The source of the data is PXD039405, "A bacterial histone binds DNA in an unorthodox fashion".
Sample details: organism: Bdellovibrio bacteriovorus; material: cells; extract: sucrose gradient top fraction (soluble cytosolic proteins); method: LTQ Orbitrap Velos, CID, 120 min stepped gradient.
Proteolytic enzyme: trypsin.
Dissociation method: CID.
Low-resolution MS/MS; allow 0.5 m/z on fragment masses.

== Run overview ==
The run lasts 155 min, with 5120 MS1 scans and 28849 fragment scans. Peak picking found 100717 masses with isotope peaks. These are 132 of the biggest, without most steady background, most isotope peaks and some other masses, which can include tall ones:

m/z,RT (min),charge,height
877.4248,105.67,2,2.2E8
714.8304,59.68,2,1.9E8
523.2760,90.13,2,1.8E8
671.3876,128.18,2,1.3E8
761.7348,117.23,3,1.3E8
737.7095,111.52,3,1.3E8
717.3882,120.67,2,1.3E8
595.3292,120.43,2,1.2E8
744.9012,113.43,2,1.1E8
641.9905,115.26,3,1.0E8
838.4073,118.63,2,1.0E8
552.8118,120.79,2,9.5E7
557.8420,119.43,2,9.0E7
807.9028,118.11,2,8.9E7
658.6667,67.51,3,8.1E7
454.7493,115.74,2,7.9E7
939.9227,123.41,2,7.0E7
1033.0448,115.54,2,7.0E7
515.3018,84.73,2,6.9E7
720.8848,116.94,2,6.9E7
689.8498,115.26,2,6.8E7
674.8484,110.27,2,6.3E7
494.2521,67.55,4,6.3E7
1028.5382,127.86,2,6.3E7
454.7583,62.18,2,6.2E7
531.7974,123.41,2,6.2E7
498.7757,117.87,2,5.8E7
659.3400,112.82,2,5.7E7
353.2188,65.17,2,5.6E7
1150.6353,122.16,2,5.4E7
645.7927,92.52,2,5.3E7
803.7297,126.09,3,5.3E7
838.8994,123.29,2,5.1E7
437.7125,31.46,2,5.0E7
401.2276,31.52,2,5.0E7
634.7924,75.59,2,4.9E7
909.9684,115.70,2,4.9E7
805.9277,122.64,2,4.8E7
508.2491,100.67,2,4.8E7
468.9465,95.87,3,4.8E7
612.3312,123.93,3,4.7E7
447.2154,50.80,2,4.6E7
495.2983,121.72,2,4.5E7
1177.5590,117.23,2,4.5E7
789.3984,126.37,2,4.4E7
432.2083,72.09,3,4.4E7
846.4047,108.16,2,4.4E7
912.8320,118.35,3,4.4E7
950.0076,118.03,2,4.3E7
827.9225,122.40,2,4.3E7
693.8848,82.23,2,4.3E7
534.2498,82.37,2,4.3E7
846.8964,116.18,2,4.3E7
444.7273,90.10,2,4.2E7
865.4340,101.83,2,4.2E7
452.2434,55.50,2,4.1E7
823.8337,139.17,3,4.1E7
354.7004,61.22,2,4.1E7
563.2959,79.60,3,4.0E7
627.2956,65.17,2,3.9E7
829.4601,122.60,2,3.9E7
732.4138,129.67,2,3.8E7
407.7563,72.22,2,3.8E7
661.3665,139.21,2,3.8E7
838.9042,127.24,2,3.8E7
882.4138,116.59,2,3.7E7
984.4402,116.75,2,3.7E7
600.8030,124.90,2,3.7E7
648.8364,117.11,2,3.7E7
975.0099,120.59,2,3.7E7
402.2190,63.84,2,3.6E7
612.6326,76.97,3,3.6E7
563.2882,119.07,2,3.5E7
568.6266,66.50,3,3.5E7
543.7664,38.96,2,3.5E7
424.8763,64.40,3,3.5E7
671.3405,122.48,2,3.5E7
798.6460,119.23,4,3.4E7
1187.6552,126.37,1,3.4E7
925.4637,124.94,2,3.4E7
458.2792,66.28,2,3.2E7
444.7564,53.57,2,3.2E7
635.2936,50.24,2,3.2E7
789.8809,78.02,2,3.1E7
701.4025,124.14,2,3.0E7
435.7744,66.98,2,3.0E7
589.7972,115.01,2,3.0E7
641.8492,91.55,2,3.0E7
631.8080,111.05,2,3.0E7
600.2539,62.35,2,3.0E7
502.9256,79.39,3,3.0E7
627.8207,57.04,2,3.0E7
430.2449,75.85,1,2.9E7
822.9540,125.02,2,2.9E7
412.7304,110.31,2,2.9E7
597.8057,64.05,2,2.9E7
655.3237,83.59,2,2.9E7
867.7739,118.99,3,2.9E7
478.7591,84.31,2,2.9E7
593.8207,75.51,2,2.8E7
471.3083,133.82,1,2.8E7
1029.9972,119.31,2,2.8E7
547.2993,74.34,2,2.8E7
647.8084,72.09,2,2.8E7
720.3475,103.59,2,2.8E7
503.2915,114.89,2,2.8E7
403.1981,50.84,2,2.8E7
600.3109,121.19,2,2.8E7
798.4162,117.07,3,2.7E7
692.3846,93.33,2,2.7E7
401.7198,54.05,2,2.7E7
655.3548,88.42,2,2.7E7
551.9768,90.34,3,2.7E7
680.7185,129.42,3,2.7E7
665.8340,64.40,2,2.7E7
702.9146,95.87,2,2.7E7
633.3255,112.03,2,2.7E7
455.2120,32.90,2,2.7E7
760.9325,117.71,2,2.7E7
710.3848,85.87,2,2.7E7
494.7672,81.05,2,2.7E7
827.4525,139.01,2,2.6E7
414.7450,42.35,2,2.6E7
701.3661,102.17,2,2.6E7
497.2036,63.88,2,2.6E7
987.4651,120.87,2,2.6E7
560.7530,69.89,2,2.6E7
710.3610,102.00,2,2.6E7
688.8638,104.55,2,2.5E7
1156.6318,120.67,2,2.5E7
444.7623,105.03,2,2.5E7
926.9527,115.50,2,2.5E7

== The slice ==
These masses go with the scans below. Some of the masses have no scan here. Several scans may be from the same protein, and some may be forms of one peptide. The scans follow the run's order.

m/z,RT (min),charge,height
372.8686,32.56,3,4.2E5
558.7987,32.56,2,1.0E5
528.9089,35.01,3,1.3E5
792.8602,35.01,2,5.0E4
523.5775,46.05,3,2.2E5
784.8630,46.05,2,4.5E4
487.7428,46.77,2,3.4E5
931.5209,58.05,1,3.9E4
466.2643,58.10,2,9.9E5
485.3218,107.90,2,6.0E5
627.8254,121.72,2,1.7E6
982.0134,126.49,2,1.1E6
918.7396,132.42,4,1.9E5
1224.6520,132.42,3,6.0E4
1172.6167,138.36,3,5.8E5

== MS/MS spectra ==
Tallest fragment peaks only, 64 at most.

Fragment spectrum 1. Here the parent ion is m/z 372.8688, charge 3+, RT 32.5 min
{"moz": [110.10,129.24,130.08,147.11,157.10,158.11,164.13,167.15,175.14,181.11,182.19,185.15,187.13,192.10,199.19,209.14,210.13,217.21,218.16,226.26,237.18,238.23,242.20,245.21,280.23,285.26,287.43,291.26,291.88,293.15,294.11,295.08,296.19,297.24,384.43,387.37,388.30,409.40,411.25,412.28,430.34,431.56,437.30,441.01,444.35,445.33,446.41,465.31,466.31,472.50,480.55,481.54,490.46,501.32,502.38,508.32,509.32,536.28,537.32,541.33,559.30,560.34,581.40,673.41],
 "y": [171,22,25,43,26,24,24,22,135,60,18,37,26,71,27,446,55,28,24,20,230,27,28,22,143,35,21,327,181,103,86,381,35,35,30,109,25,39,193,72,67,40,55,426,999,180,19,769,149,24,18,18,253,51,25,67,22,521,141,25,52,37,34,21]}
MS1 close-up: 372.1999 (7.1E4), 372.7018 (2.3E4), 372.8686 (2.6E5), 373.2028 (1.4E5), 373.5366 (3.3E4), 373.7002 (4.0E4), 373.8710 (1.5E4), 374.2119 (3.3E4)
Fragment assignments: 175.14 y1 | 444.35 y4 | 581.40 y5 | 291.26 y5(2+) | 441.01 y8(2+) | 490.46 y9(2+) | 237.18 b2 | 465.31 b4 | 536.28 b5 | 673.41 b6 | 157.10 y1-H2O | 209.14 a2 | 110.10 H immonium | 445.33 y4 iso1 | 466.31 b4 iso1 | 537.32 b5 iso1
Best candidate: HVLDAHAPTR [99%]
Source protein: Conserved Two-component response regulator (Bd3451, Q6MHT7)

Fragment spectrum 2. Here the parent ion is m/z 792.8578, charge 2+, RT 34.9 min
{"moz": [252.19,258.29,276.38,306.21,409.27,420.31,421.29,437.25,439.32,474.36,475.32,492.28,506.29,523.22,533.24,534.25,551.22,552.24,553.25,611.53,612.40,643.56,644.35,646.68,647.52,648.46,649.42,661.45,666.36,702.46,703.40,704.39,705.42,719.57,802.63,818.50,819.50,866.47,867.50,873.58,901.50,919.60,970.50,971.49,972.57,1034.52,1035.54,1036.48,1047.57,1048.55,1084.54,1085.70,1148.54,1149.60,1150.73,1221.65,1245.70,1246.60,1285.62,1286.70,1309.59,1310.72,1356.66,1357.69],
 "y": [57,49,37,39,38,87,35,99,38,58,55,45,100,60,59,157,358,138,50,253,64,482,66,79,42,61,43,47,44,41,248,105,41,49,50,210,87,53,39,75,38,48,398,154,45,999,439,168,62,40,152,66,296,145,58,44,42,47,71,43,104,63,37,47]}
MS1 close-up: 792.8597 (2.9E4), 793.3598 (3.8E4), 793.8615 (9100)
Fragment assignments: 666.36 y5 | 866.47 y7 | 1034.52 y9 | 1148.54 y10 | 1285.62 y11 | 643.56 y11(2+) | 1356.66 y12 | 437.25 b4 | 551.22 b5 | 648.46 b6 | 818.50 b8 | 1047.57 b10 | 1309.59 b12 | 533.24 b5-H2O | 534.25 b5-NH3 | 702.46 b7-NH3 | 901.50 b9-H2O | 409.27 a4 | 523.22 a5 | 552.24 b5 iso1 | 819.50 b8 iso1 | 1035.54 y9 iso1 | 1048.55 b10 iso1 | 1149.60 y10 iso1 | 1286.70 y11 iso1 | 1310.72 b12 iso1
Best candidate: MPAHNPAVTQM[Oxidation]DEK [99%]
Source protein: Putative nitrogen-fixing protein NifU (NifU, Q6MRA2)

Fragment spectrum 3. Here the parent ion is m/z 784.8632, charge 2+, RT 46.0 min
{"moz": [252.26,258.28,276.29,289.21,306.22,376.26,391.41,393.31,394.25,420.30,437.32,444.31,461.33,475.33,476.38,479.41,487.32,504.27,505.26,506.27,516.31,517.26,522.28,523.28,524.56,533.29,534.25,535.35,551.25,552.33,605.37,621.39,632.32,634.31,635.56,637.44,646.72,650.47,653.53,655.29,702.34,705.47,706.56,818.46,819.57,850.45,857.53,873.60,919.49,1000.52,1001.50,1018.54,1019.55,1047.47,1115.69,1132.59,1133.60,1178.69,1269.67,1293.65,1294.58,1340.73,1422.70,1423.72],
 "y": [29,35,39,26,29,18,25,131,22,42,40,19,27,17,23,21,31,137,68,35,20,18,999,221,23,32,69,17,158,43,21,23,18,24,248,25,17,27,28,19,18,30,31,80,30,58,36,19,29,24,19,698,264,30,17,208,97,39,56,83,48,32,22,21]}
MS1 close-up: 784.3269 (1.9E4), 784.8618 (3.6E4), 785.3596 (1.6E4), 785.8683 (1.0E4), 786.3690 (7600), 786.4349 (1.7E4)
Against scan 2, the neutral mass is about 15.99 Da lighter. Recurring here: scan 2's b4, b5, b8 and b10. Shifted by that mass: scan 2's b12 to 1293.65, y5 to 650.47, y7 to 850.45, y9 to 1018.54, y10 to 1132.59.
Fragment assignments: 276.29 y2 | 522.28 y4 | 650.47 y5 | 850.45 y7 | 461.33 y8(2+) | 1018.54 y9 | 1132.59 y10 | 1269.67 y11 | 635.56 y11(2+) | 1340.73 y12 | 437.32 b4 | 551.25 b5 | 818.46 b8 | 919.49 b9 | 1047.47 b10 | 1178.69 b11 | 1293.65 b12 | 1422.70 b13 | 258.28 y2-H2O | 504.27 y4-H2O | 632.32 y5-H2O | 1000.52 y9-H2O | 533.29 b5-H2O | 534.25 b5-NH3 | 702.34 b7-NH3 | 535.35 b5-NH3 iso1 | 552.33 b5 iso1 | 819.57 b8 iso1 | 1019.55 y9 iso1 | 1133.60 y10 iso1 | 1294.58 b12 iso1 | 1423.72 b13 iso1
Best candidate: MPAHNPAVTQMDEK [99%]
Source protein: Putative nitrogen-fixing protein NifU (NifU, Q6MRA2)

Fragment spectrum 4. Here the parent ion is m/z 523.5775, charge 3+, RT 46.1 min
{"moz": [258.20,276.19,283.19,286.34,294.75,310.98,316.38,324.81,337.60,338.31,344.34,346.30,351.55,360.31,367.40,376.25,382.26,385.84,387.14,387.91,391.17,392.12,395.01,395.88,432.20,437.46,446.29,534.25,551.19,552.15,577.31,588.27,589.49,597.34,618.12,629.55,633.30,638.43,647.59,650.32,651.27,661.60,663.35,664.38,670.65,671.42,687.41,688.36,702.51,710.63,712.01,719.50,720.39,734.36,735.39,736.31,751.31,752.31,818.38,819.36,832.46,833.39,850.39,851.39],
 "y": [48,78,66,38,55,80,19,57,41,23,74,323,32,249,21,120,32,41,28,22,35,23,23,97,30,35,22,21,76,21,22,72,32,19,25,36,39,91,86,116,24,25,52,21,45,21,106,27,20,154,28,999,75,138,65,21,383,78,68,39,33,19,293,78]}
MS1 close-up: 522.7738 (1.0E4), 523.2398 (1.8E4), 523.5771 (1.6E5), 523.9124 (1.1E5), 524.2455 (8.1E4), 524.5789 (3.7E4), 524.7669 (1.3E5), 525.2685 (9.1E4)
The same neutral mass as scan 3, at another charge and at about the same time. The peaks in common include that scan's b5, b8, y2, y5 and y7.
Fragment assignments: 276.19 y2 | 391.17 y3 | 650.32 y5 | 751.31 y6 | 376.25 y6(2+) | 850.39 y7 | 719.50 y13(2+) | 551.19 b5 | 360.31 b7(2+) | 818.38 b8 | 647.59 b12(2+) | 633.30 y5-NH3 | 734.36 y6-NH3 | 534.25 b5-NH3 | 638.43 b12-H2O(2+) | 552.15 b5 iso1 | 651.27 y5 iso1 | 735.39 y6-NH3 iso1 | 752.31 y6 iso1 | 819.36 b8 iso1 | 851.39 y7 iso1
Best candidate: MPAHNPAVTQMDEK [99%]
Source protein: Putative nitrogen-fixing protein NifU (NifU, Q6MRA2)

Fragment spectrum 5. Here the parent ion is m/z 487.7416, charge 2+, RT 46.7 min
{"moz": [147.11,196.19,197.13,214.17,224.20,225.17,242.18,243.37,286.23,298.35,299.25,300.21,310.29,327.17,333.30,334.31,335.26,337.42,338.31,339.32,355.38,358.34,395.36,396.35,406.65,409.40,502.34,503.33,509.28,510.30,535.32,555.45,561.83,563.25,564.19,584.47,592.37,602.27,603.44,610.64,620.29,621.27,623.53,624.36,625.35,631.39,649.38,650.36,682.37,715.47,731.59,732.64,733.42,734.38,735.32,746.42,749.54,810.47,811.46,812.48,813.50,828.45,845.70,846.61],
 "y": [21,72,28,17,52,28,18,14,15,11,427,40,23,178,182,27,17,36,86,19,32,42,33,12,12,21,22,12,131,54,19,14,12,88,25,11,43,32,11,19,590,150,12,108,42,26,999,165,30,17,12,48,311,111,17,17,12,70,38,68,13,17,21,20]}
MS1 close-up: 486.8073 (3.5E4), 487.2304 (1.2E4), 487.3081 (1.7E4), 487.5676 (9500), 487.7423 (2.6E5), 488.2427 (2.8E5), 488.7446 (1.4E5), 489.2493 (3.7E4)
Fragment assignments: 147.11 y1 | 333.30 y3 | 563.25 y5 | 620.29 y6 | 733.42 y7 | 355.38 b3 | 602.27 y6-H2O | 224.20 b2-H2O | 337.42 b3-H2O | 338.31 b3-NH3 | 395.36 b4-NH3 | 509.28 b5-H2O | 624.36 b6-H2O | 682.37 b7-NH3 | 810.47 b8-H2O | 327.17 a3 | 396.35 b4-NH3 iso1 | 564.19 y5 iso1 | 603.44 y6-H2O iso1 | 621.27 y6 iso1 | 734.38 y7 iso1
Best candidate: QLLGDDGEK [99%]
Source protein: Conserved Two-component response regulator (Bd3451, Q6MHT7)

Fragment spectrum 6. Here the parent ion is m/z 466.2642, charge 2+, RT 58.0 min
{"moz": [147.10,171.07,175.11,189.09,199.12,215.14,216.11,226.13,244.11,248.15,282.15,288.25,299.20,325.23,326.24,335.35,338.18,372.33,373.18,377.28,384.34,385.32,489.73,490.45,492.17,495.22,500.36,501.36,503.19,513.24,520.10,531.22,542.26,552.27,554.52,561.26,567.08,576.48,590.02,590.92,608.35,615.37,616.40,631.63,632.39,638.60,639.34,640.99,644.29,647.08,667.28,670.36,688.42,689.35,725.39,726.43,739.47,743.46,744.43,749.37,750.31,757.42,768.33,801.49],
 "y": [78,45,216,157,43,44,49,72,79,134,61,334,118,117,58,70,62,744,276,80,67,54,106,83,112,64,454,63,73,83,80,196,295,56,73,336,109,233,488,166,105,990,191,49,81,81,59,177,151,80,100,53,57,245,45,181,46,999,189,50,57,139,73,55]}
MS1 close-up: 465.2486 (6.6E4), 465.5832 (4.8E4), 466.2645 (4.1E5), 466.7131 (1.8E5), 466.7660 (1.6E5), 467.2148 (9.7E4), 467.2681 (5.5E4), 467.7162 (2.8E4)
Fragment assignments: 175.11 y1 | 288.25 y2 | 500.36 y4 | 615.37 y5 | 743.46 y6 | 372.33 y6(2+) | 189.09 b2 | 531.22 b5 | 644.29 b6 | 757.42 b7 | 384.34 y3-NH3 | 725.39 y6-H2O | 726.43 y6-NH3 | 171.07 b2-H2O | 513.24 b5-H2O | 739.47 b7-H2O | 299.20 b3-H2O or y5-H2O(2+) | 501.36 y4 iso1 | 616.40 y5 iso1 | 744.43 y6 iso1
Best candidate: STQDVLIR [99%]
Source protein: Putative nitrogen-fixing protein NifU (NifU, Q6MRA2)

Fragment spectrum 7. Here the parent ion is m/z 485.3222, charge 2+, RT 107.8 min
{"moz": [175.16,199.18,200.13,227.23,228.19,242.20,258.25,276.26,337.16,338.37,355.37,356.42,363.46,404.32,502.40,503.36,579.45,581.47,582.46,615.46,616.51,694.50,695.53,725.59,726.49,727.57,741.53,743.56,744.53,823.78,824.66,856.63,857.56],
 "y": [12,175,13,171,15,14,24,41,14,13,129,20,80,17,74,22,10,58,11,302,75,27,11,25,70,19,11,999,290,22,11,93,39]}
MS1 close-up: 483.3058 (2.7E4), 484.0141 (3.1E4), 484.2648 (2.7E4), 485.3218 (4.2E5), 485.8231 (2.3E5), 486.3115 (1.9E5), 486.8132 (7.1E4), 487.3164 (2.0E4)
Fragment assignments: 276.26 y2 | 502.40 y4 | 615.46 y5 | 743.56 y6 | 856.63 y7 | 227.23 b2 | 355.37 b3 | 581.47 b5 | 694.50 b6 | 823.78 b7 | 258.25 y2-H2O | 725.59 y6-H2O | 726.49 y6-NH3 | 363.46 y6-H2O(2+) | 199.18 a2 | 356.42 b3 iso1 | 503.36 y4 iso1 | 582.46 b5 iso1 | 616.51 y5 iso1 | 695.53 b6 iso1 | 727.57 y6-NH3 iso1 | 744.53 y6 iso1 | 824.66 b7 iso1 | 857.56 y7 iso1
Best candidate: ILQLLIEK [99%]
Source protein: Conserved Two-component response regulator (Bd3451, Q6MHT7)

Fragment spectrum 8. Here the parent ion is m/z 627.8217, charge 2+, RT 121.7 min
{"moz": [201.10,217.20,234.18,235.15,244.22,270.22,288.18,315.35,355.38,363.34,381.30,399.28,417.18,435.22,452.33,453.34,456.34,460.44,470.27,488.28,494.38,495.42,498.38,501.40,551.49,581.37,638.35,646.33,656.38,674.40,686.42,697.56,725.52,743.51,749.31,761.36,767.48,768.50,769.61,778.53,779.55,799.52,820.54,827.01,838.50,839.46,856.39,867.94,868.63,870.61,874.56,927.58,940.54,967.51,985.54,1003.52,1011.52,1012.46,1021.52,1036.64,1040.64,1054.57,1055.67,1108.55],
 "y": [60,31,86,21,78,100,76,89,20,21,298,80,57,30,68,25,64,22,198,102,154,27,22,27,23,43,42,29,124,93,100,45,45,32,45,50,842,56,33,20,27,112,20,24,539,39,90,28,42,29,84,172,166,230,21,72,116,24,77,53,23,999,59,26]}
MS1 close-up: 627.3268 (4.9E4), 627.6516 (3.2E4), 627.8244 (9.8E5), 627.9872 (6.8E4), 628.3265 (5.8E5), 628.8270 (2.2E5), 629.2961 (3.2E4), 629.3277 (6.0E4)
Fragment assignments: 234.18 y2 | 381.30 y3 | 494.38 y4 | 581.37 y5 | 767.48 y6 | 838.50 y7 | 967.51 y8 | 1054.57 y9 | 201.10 b2 | 288.18 b3 | 417.18 b4 | 488.28 b5 | 674.40 b6 | 761.36 b7 | 874.56 b8 | 1021.52 b9 | 1108.55 b10 | 217.20 y2-NH3 | 363.34 y3-H2O | 820.54 y7-H2O | 1036.64 y9-H2O | 270.22 b3-H2O | 399.28 b4-H2O | 470.27 b5-H2O | 656.38 b6-H2O | 743.51 b7-H2O | 856.39 b8-H2O | 1003.52 b9-H2O | 646.33 a6 | 495.42 y4 iso1 | 768.50 y6 iso1 | 839.46 y7 iso1 | 1055.67 y9 iso1
Best candidate: SLSEAWSLFSK [99%]
Source protein: Conserved Two-component response regulator (Bd3451, Q6MHT7)

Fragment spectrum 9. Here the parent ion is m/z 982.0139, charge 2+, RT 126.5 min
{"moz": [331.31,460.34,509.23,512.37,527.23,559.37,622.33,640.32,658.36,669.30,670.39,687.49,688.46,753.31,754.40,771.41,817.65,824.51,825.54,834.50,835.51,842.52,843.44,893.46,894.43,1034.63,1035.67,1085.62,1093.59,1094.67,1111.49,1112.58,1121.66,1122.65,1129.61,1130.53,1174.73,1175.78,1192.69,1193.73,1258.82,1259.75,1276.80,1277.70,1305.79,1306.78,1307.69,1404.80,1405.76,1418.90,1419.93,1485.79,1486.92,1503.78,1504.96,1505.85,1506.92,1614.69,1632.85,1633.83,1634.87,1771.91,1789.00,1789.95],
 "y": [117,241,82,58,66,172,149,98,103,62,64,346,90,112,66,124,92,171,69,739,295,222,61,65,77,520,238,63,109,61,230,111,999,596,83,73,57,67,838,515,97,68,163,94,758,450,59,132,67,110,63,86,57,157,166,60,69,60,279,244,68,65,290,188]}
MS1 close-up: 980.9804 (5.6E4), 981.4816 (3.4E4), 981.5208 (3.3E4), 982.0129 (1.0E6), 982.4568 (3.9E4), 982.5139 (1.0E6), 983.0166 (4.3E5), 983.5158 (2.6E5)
Fragment assignments: 331.31 y3 | 460.34 y4 | 559.37 y5 | 687.49 y6 | 834.50 y7 | 1034.63 y9 | 1121.66 y10 | 1192.69 y11 | 1305.79 y12 | 1418.90 y13 | 817.65 y15(2+) | 658.36 b6 | 771.41 b7 | 842.52 b8 | 1129.61 b11 | 1276.80 b12 | 1404.80 b13 | 1503.78 b14 | 1632.85 b15 | 1789.00 b17 | 669.30 y6-H2O | 670.39 y6-NH3 | 1174.73 y11-H2O | 1175.78 y11-NH3 | 527.23 b5-H2O | 640.32 b6-H2O | 824.51 b8-H2O | 1258.82 b12-H2O | 1485.79 b14-H2O | 1771.91 b17-NH3 | 753.31 b7-H2O or y14(2+) | 688.46 y6 iso1 | 835.51 y7 iso1 | 843.44 b8 iso1 | 1035.67 y9 iso1 | 1122.65 y10 iso1 | 1130.53 b11 iso1 | 1193.73 y11 iso1 | 1277.70 b12 iso1 | 1306.78 y12 iso1 | 1405.76 b13 iso1 | 1419.93 y13 iso1 | 1504.96 b14 iso1 | 1633.83 b15 iso1 | 1789.95 b17 iso1
Best candidate: EAEQSILASSLFQVEGVR [99%]
Source protein: Putative nitrogen-fixing protein NifU (NifU, Q6MRA2)

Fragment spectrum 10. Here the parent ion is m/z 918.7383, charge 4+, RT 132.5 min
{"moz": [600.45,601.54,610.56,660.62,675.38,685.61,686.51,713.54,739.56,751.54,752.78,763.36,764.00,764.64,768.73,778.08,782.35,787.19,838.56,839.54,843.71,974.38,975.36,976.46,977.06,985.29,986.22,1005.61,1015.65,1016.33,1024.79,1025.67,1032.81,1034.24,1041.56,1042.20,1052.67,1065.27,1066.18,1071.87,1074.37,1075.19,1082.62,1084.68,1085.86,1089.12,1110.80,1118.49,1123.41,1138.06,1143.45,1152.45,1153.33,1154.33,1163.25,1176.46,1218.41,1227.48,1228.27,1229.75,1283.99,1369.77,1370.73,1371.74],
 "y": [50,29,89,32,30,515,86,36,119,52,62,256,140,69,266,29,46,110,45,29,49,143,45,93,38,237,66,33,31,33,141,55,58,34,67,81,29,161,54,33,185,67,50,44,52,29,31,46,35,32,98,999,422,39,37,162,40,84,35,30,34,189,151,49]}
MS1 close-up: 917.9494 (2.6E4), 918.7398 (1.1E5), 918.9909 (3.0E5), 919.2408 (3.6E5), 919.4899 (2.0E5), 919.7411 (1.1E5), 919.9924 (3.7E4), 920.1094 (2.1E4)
Fragment assignments: 1369.77 y14 | 685.61 y14(2+) | 763.36 y15(2+) | 985.29 y19(2+) | 1041.56 y20(2+) | 1227.48 y23(2+) | 751.54 b7 | 610.56 b11(2+) | 739.56 b13(2+) | 1024.79 b18(2+) | 1074.37 b19(2+) | 1152.45 b20(2+) | 768.73 b20(3+) | 1065.27 b19-H2O(2+) | 974.38 y10 or b17(2+) | 1370.73 y14 iso1
Best candidate: RASLPPEVQQIEEILDQTVRPGLQGDGGDLDVVK [90%]
Source protein: Putative nitrogen-fixing protein NifU (NifU, Q6MRA2)

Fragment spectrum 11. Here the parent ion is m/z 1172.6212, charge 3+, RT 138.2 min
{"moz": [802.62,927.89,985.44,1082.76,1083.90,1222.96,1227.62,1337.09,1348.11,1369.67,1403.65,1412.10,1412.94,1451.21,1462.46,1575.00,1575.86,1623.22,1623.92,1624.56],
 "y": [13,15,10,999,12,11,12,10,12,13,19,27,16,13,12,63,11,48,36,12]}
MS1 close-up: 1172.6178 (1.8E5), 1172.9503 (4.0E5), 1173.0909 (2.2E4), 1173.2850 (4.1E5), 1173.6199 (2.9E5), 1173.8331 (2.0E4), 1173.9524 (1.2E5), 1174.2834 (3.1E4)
Fragment assignments: 1412.10 y26(2+) | 1623.22 y30(2+)
Best candidate: ASLPPEVQQIEEILDQTVRPGLQGDGGDLDVVK [90%]
Source protein: Putative nitrogen-fixing protein NifU (NifU, Q6MRA2)

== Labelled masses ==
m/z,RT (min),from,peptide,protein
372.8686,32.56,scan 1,HVLDAHAPTR,Conserved Two-component response regulator (Q6MHT7)
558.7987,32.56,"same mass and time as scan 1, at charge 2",HVLDAHAPTR,Conserved Two-component response regulator (Q6MHT7)
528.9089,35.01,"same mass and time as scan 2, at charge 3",MPAHNPAVTQM[Oxidation]DEK,NifU
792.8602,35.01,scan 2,MPAHNPAVTQM[Oxidation]DEK,NifU
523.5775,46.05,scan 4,MPAHNPAVTQMDEK,NifU
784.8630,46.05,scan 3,MPAHNPAVTQMDEK,NifU
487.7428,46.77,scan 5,QLLGDDGEK,Conserved Two-component response regulator (Q6MHT7)
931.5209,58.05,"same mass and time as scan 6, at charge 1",STQDVLIR,NifU
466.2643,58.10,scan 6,STQDVLIR,NifU
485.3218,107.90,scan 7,ILQLLIEK,Conserved Two-component response regulator (Q6MHT7)
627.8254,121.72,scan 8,SLSEAWSLFSK,Conserved Two-component response regulator (Q6MHT7)
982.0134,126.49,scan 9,EAEQSILASSLFQVEGVR,NifU
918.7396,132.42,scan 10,RASLPPEVQQIEEILDQTVRPGLQGDGGDLDVVK,NifU
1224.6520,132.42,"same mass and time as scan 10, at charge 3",RASLPPEVQQIEEILDQTVRPGLQGDGGDLDVVK,NifU
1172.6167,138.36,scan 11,ASLPPEVQQIEEILDQTVRPGLQGDGGDLDVVK,NifU

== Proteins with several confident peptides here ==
- Scans 1, 5, 7 and 8: 4 peptides of Conserved Two-component response regulator (Bd3451, Q6MHT7). These scans cover residues 32-42, 114-123, 156-163 and 198-206 of its 224 residues.
- Scans 2, 3, 4, 6, 9, 10 and 11: 5 peptides of Putative nitrogen-fixing protein NifU (NifU, Q6MRA2). These scans cover residues 2-9, 40-57, 91-104 and 108-141 of its 186 residues.